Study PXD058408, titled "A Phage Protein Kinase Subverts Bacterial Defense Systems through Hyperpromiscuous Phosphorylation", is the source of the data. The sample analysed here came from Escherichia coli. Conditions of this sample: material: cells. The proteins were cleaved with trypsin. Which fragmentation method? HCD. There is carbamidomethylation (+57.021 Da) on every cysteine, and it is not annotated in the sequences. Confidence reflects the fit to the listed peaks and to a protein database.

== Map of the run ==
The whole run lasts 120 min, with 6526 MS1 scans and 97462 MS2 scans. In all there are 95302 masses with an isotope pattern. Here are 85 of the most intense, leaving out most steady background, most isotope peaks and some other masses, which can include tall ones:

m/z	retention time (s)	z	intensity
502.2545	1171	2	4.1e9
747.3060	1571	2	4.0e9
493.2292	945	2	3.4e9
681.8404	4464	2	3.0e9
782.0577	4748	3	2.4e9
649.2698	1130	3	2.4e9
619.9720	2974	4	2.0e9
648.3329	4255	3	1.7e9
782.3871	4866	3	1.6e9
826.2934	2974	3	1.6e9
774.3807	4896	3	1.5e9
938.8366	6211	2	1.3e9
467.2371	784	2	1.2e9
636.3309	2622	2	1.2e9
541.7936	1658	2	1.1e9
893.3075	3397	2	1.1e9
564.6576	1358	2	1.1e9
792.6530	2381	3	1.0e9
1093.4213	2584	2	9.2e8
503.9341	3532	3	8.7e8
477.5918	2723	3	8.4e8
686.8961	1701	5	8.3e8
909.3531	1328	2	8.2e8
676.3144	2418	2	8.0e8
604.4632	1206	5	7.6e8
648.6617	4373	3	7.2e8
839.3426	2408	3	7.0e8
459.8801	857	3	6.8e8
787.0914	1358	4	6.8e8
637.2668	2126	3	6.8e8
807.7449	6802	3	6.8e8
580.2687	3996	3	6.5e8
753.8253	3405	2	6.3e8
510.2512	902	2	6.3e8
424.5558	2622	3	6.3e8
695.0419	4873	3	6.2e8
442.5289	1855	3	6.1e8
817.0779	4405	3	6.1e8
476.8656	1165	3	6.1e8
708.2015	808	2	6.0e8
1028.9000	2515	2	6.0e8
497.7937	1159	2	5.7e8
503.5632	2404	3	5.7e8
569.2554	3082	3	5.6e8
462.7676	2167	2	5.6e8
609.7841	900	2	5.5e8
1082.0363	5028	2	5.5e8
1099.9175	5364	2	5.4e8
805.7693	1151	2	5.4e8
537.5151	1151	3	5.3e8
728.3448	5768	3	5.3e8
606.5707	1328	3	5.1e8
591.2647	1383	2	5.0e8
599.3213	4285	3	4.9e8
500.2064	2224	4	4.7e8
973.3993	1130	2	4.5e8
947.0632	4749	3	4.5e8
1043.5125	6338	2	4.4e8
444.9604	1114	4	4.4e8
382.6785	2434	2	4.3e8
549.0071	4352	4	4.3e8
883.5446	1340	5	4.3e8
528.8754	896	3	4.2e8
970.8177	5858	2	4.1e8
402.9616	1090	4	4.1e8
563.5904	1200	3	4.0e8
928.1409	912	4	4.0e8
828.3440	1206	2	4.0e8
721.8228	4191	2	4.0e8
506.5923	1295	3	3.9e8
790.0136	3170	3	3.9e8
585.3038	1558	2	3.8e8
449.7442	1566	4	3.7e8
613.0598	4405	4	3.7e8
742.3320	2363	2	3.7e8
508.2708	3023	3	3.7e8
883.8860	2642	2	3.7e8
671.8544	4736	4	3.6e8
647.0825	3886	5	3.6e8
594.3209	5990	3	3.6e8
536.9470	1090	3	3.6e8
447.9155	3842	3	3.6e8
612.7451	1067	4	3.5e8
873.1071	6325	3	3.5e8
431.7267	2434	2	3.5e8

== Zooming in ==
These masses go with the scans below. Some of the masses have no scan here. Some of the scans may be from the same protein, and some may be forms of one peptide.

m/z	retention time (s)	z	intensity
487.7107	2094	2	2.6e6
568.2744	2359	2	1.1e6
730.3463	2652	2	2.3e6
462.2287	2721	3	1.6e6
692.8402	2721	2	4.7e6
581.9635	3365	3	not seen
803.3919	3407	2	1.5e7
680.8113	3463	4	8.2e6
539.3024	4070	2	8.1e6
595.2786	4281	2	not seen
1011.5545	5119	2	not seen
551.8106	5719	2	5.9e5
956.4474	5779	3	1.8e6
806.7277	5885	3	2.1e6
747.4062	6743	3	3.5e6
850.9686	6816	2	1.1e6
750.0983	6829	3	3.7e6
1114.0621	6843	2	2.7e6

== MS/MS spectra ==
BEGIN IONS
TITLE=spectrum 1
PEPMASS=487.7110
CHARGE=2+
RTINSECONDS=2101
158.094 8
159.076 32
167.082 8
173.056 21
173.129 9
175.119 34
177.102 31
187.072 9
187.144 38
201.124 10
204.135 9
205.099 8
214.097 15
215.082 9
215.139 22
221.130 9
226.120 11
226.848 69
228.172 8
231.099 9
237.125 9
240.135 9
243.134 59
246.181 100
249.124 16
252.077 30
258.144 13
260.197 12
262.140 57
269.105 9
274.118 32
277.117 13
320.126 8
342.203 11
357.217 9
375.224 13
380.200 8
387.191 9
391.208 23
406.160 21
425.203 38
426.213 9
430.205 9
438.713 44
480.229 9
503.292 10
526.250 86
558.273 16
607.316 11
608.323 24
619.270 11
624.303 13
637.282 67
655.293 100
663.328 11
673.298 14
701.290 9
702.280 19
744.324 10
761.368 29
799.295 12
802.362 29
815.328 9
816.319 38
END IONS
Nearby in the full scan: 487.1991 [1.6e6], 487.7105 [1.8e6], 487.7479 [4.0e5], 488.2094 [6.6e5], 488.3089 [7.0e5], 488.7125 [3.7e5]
Annotated peaks:
y2 262.140
y3 425.203
y4 526.250
y5 655.293
y6 802.362
b2 173.056
b3 320.126
y5-H2O 637.282
Match: DGFETYDK
Confidence in the match: very strong, 99%

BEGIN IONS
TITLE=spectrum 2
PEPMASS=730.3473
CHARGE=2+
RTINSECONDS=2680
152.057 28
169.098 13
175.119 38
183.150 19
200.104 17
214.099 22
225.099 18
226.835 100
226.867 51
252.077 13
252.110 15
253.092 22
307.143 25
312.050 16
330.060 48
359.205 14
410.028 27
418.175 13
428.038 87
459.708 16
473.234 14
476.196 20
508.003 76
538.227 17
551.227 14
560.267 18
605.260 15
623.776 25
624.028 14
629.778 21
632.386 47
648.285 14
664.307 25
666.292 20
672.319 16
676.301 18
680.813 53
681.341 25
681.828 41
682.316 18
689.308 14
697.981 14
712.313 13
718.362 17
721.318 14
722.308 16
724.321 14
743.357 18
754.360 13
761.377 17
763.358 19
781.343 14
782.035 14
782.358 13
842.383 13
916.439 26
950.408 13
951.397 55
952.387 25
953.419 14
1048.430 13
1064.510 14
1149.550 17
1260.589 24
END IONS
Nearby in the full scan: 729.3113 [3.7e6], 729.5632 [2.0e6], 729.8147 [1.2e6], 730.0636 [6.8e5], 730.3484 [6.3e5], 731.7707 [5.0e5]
Annotated peaks:
y4 473.234
y5 560.267
y6 689.308
y8 916.439
y11 1260.589
b2 200.104
b7-NH3 754.360
Match: AQCAINIESPNDK
Confidence in the match: strong, 90%

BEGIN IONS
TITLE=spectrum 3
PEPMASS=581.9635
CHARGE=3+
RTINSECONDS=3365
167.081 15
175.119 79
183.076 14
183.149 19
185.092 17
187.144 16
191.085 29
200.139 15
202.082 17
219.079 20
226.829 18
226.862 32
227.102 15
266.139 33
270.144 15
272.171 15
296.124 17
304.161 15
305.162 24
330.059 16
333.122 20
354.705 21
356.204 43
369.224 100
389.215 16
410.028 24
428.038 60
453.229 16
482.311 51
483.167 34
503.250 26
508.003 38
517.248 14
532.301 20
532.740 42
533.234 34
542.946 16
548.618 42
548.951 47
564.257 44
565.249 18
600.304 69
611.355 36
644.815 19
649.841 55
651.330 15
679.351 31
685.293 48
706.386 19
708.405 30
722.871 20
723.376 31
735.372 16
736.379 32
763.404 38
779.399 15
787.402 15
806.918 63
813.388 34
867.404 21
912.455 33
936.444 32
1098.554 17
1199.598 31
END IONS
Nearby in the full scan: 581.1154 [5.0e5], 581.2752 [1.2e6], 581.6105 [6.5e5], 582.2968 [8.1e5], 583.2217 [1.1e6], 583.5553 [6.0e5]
Annotated peaks:
y1 175.119
y2 304.161
y5 685.293
y6 813.388
y7 912.455
y9 1098.554
y10 1199.598
y10^2 600.304
y11^2 649.841
y12^2 706.386
y13^2 763.404
y14^2 806.918
b2 219.079
b3 333.122
a2 191.085
Match: MSNLVTSVVKHDEER
Confidence in the match: very strong, 99%

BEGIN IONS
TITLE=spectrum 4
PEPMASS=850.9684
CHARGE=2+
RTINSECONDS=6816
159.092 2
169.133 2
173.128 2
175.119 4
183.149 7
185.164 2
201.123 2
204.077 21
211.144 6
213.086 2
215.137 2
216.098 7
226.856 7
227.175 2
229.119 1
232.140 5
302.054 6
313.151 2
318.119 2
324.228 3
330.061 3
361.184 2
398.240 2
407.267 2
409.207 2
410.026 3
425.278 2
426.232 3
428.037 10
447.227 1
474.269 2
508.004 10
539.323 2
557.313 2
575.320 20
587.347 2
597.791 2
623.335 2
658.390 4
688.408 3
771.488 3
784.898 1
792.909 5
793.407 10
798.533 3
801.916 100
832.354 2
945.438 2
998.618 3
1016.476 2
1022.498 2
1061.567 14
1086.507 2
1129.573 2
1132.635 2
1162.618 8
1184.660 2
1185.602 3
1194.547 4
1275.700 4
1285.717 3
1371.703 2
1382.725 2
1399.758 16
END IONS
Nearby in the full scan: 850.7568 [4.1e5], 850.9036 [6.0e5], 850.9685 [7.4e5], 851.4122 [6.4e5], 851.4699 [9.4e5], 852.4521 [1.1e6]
Annotated peaks:
y5 575.320
y6 688.408
y9 1061.567
y10 1162.618
y11 1275.700
b2 216.098
b3 313.151
b4 426.232
b5 539.323
y5-H2O 557.313
b4-NH3 409.207
b6-NH3 623.335
a4 398.240
Match: TNPLLTPFELPPFSK
Confidence in the match: very strong, 99%

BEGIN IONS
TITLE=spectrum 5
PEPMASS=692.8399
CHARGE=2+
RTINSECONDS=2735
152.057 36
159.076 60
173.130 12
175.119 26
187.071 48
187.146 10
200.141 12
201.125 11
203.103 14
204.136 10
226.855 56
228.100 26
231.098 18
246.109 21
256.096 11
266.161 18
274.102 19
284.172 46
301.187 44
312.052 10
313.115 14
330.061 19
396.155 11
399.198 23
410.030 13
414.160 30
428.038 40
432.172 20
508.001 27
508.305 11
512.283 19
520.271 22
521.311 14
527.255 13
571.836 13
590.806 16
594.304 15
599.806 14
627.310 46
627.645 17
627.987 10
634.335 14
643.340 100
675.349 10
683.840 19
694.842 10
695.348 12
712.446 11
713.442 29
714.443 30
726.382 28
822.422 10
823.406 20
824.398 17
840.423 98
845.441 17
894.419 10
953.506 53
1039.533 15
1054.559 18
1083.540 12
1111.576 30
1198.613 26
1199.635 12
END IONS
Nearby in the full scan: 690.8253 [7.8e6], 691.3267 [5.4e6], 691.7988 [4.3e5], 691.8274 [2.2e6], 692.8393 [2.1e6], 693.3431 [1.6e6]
Annotated peaks:
y2 284.172
y3 399.198
y4 512.283
y5 627.310
y6 726.382
y7 840.423
y8 953.506
y9 1054.559
y10 1111.576
y11 1198.613
y11^2 599.806
b2 187.071
b3 274.102
b5 432.172
y2-H2O 266.161
y11-H2O^2 590.806
b3-H2O 256.096
b4-H2O 313.115
b5-H2O 414.160
a2 159.076
a3 246.109
precursor-H2O^2 683.840
Match: DASGTINVDIDHK
Confidence in the match: very strong, 99%

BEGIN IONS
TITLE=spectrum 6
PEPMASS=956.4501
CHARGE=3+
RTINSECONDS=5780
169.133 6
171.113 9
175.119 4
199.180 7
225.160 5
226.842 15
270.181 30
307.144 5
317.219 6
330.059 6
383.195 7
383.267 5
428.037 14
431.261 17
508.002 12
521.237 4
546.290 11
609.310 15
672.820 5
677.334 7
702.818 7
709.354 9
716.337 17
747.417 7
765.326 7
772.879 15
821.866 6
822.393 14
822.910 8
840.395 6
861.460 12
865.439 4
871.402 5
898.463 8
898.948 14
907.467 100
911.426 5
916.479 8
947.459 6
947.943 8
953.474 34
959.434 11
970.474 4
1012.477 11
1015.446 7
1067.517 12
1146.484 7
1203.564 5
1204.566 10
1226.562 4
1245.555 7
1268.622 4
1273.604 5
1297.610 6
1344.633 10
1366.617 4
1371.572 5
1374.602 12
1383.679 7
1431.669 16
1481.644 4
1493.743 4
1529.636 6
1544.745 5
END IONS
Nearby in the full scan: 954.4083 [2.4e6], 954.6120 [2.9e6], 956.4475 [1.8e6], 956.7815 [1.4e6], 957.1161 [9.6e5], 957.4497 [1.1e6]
Annotated peaks:
y2 307.144
y4 521.237
y6 677.334
y7 840.395
y8 911.426
y9 1012.477
y11 1226.562
y12 1297.610
y14 1493.743
b9 1015.446
b10 1146.484
b11 1245.555
b12 1374.602
y7-H2O 822.393
Match: FDETGHSQIMVEPVADVTAYGVVDCK
Confidence in the match: strong, 90%

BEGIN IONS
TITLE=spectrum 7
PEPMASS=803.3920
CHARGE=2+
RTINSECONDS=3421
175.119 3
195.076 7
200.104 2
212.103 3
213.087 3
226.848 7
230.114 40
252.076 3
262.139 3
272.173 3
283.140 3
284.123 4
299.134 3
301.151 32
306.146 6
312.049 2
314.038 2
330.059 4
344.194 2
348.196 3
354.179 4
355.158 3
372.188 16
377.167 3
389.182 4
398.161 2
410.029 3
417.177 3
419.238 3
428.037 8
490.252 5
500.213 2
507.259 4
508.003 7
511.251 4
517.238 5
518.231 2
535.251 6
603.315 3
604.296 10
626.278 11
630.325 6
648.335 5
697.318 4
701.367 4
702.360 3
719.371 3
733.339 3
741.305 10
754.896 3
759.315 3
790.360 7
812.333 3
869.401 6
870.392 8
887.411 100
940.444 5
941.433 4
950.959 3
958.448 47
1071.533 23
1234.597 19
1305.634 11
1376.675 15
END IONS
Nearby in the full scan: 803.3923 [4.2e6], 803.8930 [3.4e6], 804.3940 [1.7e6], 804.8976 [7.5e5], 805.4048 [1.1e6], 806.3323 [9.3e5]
Annotated peaks:
y2 262.139
y3 377.167
y4 490.252
y5 604.296
y6 733.339
y7 790.360
y8 887.411
y9 958.448
y10 1071.533
y11 1234.597
y12 1305.634
y13 1376.675
b2 230.114
b3 301.151
b4 372.188
b5 535.251
b6 648.335
b7 719.371
y8-H2O 869.401
y8-NH3 870.392
y9-H2O 940.444
b2-H2O 212.103
b2-NH3 213.087
b3-H2O 283.140
b3-NH3 284.123
b4-H2O 354.179
b4-NH3 355.158
b5-H2O 517.238
b5-NH3 518.231
b6-H2O 630.325
b7-H2O 701.367
a4 344.194
a5 507.259
int. QA 200.104
int. AAY 306.146
int. PGENL 511.251
int. PGENLD 626.278
Match: TQAAYLAPGENLDDK
Confidence in the match: very strong, 99%

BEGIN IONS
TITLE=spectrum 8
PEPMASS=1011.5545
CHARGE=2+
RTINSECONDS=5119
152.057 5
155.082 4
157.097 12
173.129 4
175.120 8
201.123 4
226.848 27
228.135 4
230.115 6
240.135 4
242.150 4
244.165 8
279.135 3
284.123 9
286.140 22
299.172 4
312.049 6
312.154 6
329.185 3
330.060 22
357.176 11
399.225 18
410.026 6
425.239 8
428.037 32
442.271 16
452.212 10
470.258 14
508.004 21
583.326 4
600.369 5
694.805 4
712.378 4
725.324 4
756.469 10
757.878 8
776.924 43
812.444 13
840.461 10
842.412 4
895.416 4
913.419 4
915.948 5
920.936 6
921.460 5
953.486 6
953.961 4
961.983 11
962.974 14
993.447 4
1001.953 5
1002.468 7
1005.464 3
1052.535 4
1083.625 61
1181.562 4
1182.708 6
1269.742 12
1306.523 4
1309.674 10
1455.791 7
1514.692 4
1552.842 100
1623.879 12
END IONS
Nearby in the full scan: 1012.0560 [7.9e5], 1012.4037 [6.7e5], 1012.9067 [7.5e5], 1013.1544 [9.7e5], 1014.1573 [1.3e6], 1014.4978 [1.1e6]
Annotated peaks:
y2 244.165
y5 600.369
y7 756.469
y10 1083.625
y14 1455.791
y15 1552.842
y15^2 776.924
y16 1623.879
y16^2 812.444
b2 157.097
b3 286.140
b4 399.225
b5 470.258
b10-H2O 921.460
int. PG 155.082
int. PGE 284.123
int. PMVGVV 583.326
Match: GVELAPGESVPMVGVVEKPK
Confidence in the match: very strong, 99%

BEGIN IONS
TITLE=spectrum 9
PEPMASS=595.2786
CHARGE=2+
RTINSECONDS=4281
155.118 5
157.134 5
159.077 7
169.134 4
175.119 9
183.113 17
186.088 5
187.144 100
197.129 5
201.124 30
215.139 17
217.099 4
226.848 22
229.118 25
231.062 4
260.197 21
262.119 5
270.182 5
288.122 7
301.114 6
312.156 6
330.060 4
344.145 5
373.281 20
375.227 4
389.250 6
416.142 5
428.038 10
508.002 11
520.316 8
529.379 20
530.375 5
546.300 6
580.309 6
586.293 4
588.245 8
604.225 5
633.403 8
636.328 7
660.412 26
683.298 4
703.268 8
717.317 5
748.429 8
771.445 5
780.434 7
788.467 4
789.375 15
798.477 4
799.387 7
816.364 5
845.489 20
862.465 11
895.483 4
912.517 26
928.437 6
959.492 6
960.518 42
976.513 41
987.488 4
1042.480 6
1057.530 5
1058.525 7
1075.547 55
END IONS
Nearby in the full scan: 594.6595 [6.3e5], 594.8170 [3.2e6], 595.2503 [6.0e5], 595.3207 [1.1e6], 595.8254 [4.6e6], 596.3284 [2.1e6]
Annotated peaks:
y3 375.227
y5 636.328
y6 799.387
y8 1042.480
b2 262.119
b7 928.437
Match: FNEYNFIDK
Confidence in the match: strong, 90%
Looks chimeric with: IDDGQMGVILK, charge 2, m/z 594.82; its peaks: b2 229.118, y2 260.197, b3 344.145, y3 373.281, y6 660.412, y7 788.467, y8 845.489, y9 960.518, y10 1075.547

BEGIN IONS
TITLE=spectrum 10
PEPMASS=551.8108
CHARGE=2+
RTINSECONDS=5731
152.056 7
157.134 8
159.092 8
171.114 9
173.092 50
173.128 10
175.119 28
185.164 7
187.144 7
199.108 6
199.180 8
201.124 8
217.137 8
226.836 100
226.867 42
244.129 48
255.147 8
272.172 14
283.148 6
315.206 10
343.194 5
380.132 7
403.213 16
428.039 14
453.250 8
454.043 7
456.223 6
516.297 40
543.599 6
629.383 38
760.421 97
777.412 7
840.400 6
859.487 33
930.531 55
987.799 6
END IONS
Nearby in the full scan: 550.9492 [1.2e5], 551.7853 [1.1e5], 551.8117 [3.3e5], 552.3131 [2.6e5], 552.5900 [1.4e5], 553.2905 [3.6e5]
Annotated peaks:
y1 175.119
y2 272.172
y3 403.213
y4 516.297
y5 629.383
y6 760.421
y7 859.487
y8 930.531
b2 173.092
b3 244.129
b4 343.194
y2-NH3 255.147
b5-H2O 456.223
a4 315.206
int. AV 171.114
Match: TAAVMLLMPR
Confidence in the match: very strong, 99%

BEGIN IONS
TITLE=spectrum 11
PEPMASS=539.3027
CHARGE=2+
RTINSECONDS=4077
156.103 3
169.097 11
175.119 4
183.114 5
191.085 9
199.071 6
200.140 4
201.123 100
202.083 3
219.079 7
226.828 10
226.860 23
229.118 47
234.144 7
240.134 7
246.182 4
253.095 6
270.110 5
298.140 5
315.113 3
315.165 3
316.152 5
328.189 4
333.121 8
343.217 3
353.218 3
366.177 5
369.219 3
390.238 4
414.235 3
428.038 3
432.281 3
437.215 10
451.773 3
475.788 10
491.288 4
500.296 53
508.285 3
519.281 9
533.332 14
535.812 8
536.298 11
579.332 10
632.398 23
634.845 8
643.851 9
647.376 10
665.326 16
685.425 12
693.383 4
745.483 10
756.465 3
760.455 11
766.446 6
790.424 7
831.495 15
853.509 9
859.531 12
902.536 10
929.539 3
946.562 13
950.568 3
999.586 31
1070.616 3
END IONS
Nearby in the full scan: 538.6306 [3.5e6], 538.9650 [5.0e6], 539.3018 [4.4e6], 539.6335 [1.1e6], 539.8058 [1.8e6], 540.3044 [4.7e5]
Compared with scan 3, the neutral mass is about 666.28 Da lighter. The peaks in common include scan 3's b2 and b3. Moved by the same mass: that scan's y7 to 246.182 (y2 here), y9 to 432.281 (y4 here), y10 to 533.332 (y5 here).
Annotated peaks:
y2 246.182
y4 432.281
y5 533.332
y6 632.398
y7 745.483
y8 859.531
y9 946.562
b2 219.079
b3 333.121
y9-NH3 929.539
b3-H2O 315.113
a2 191.085
Match: MSNLVTSVVK
Confidence in the match: very strong, 99%

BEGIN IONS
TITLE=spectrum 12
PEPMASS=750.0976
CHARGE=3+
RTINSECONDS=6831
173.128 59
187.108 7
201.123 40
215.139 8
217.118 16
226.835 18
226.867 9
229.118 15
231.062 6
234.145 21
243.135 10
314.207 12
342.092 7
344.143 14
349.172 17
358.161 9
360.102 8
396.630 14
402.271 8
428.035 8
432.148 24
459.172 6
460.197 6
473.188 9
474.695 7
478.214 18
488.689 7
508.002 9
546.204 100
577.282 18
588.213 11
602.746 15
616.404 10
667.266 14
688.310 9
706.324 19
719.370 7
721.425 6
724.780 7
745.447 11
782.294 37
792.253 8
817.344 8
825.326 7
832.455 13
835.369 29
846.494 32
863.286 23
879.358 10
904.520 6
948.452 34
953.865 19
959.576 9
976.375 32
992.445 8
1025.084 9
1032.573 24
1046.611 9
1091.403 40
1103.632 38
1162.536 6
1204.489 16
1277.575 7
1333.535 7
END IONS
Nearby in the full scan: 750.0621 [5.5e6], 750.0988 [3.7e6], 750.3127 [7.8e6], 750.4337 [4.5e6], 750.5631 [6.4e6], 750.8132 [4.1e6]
Annotated peaks: nothing assigned
Match: unassigned

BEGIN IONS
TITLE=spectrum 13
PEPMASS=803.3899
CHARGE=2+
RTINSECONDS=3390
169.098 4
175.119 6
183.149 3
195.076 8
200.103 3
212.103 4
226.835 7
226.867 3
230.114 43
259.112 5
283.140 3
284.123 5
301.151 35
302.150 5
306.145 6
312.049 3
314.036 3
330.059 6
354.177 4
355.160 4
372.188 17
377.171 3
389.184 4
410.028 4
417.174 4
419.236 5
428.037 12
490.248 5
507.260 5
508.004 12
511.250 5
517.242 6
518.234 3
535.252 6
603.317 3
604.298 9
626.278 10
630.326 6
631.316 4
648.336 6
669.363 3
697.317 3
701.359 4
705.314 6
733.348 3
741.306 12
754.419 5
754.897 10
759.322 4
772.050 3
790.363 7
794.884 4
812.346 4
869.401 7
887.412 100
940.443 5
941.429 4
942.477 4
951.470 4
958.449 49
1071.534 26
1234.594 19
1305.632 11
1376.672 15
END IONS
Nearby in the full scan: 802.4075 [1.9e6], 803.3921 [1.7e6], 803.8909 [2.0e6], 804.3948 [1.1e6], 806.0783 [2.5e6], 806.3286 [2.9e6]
Same precursor as scan 7. The peaks in common include that scan's y5, y7, y8, y9, y10, y11, y12 and y13.
Annotated peaks:
y3 377.171
y4 490.248
y5 604.298
y7 790.363
y8 887.412
y9 958.449
y10 1071.534
y11 1234.594
y12 1305.632
y13 1376.672
b2 230.114
b3 301.151
b4 372.188
b5 535.252
b6 648.336
y8-H2O 869.401
y9-H2O 940.443
y9-NH3 941.429
b2-H2O 212.103
b3-H2O 283.140
b3-NH3 284.123
b4-H2O 354.177
b4-NH3 355.160
b5-H2O 517.242
b6-H2O 630.326
b6-NH3 631.316
b7-H2O 701.359
a5 507.260
precursor-NH3^2 794.884
int. AP 169.098
int. QA 200.103
int. AAY 306.145
int. PGENL 511.250
int. PGENLD 626.278
Match: TQAAYLAPGENLDDK
Confidence in the match: very strong, 99%

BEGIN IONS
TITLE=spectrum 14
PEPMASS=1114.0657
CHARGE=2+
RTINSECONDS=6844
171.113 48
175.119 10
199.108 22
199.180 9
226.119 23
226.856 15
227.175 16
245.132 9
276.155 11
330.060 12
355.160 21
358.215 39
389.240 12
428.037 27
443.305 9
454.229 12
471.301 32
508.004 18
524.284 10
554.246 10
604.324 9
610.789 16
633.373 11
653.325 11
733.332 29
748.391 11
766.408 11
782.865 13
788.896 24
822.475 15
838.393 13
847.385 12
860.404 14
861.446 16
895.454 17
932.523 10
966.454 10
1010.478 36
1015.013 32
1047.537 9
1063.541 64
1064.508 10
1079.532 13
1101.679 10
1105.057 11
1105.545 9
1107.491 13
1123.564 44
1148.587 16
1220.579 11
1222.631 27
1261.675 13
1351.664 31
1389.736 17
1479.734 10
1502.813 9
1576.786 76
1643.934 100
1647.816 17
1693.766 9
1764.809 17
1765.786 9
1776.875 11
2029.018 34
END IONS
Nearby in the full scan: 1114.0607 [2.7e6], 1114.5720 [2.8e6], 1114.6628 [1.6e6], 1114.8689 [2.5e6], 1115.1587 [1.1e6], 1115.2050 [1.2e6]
Annotated peaks:
y2 276.155
y3 389.240
y6 748.391
y9 1047.537
y10 1148.587
y11 1261.675
y12 1389.736
y13 1502.813
y19 2029.018
y19^2 1015.013
y20^2 1063.541
b2 199.108
b9 838.393
b10 966.454
b11 1079.532
b15 1479.734
a2 171.113
precursor-H2O^2 1105.057
precursor-NH3^2 1105.545
int. PGA 226.119
int. MLI 358.215
Match: TPPGAGDEIQLTDAIDMLIEK
Confidence in the match: very strong, 99%

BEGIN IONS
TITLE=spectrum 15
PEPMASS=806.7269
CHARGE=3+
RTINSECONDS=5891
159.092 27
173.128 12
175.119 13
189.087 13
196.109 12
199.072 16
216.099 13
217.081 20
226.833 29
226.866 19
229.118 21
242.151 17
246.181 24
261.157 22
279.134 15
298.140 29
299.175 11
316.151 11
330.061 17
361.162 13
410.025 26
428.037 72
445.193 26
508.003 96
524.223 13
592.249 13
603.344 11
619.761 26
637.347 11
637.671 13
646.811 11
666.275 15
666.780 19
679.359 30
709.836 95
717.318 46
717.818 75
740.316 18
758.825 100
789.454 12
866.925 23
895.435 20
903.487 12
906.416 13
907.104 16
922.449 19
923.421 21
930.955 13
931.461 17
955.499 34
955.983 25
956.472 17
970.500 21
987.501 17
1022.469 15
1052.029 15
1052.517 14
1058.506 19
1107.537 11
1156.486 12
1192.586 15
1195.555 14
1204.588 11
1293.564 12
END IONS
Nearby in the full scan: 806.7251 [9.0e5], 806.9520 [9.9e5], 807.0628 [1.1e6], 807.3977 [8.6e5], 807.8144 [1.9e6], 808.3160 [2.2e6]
Annotated peaks:
y2 246.181
y5 603.344
y8 903.487
y10 1204.588
y15^2 866.925
y16^2 930.955
y17^2 987.501
y18^2 1052.029
b2 217.081
b3 316.151
b4 445.193
y16-NH3^2 922.449
b2-H2O 199.072
b3-H2O 298.140
a2 189.087
imm. W 159.092
y16^2+i 931.461
Match: DTVEIQGEVDKDWNSVEIDVK
Confidence in the match: strong, 90%

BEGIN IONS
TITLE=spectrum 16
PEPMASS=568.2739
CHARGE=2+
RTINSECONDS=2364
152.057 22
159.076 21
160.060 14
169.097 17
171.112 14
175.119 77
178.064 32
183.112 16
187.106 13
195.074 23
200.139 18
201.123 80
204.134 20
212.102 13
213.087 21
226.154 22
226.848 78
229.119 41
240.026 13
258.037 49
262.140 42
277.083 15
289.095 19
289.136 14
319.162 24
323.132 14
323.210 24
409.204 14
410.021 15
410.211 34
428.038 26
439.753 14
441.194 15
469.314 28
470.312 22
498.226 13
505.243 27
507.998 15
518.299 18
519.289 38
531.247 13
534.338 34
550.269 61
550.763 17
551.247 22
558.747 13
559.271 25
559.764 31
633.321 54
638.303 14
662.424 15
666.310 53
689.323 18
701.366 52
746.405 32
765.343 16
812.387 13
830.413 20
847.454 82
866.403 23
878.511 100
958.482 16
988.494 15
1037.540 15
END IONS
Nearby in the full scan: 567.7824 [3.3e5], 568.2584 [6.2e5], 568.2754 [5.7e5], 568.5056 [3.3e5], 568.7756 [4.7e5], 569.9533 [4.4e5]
Annotated peaks:
y1 175.119
y4 518.299
y5 633.321
y6 746.405
y7 847.454
b2 289.095
y8-NH3 958.482
precursor-H2O^2 559.271
precursor-NH3^2 559.764
Match: CQTIDTLER
Confidence in the match: very strong, 99%

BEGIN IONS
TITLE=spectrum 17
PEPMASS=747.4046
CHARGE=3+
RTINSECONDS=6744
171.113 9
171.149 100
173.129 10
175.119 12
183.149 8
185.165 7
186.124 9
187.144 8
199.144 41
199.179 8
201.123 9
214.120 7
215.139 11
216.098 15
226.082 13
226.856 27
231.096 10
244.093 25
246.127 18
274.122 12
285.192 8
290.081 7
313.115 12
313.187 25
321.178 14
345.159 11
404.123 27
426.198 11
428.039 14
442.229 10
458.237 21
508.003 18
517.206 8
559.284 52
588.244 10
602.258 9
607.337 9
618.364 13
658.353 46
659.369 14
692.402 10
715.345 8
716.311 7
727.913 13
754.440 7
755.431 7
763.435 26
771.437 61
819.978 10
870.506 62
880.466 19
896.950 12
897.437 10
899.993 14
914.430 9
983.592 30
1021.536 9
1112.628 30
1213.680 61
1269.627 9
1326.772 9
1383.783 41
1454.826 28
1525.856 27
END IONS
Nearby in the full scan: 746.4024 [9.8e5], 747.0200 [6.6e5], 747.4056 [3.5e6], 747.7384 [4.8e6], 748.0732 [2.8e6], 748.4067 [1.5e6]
Annotated peaks:
y3 321.178
y4 458.237
y5 559.284
y6 658.353
y7 771.437
y8 870.506
y9 983.592
y10 1112.628
y11 1213.680
y11^2 607.337
y12 1326.772
y13 1383.783
y13^2 692.402
y14 1454.826
y14^2 727.913
y15 1525.856
y15^2 763.435
y16^2 819.978
y17^2 899.993
y19^2 1021.536
b2 199.144
b3 313.187
b4 442.229
b5 602.258
b6 715.345
b9 914.430
a2 171.149
a3 285.192
int. GI 171.113
int. VT-CO 173.129
int. VN-CO 186.124
int. IT-CO 187.144
int. VT 201.123
int. VN 214.120
int. IT 215.139
int. NE-CO 216.098
int. NE-H2O 226.082
int. TE 231.096
int. NE 244.093
int. CI-CO 246.127
int. CI 274.122
int. EC 290.081
int. CIA 345.159
int. NEC 404.123
int. NECI 517.206
Match: VVNECIAAGITEIVLVTHSSK
Confidence in the match: very strong, 99%

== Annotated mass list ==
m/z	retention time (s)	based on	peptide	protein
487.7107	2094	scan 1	DGFETYDK	efeO
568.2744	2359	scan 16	CQTIDTLER	hha
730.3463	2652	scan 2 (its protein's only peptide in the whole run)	AQCAINIESPNDK	yhjJ (rests on one peptide)
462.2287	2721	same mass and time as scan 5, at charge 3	DASGTINVDIDHK	ygiW
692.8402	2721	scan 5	DASGTINVDIDHK	ygiW
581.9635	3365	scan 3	MSNLVTSVVKHDEER	rbfA
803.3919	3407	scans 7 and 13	TQAAYLAPGENLDDK	-
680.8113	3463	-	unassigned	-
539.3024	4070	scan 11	MSNLVTSVVK	rbfA
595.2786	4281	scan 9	FNEYNFIDK	-
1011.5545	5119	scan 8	GVELAPGESVPMVGVVEKPK	galU
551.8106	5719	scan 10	TAAVMLLMPR	gatC
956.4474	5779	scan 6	FDETGHSQIMVEPVADVTAYGVVDCK	galU
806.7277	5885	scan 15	DTVEIQGEVDKDWNSVEIDVK	ygiW
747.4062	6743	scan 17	VVNECIAAGITEIVLVTHSSK	galU
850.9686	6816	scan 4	TNPLLTPFELPPFSK	prlC
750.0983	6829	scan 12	unassigned	-
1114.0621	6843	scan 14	TPPGAGDEIQLTDAIDMLIEK	galU

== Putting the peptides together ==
- Scans 3 and 11: 2 peptides of Ribosome-binding factor A (rbfA, P0A7G4). These scans cover residues 109-123 of its 133 residues.
- Scans 5 and 15: 2 peptides of Protein YgiW (ygiW, P0ADU6). These scans cover residues 80-92 and 103-123 of its 130 residues.
- Scans 6, 8, 14 and 17: 4 peptides of UTP--glucose-1-phosphate uridylyltransferase (galU, P0AEP5). These scans cover residues 45-65, 159-204 and 231-251 of its 302 residues.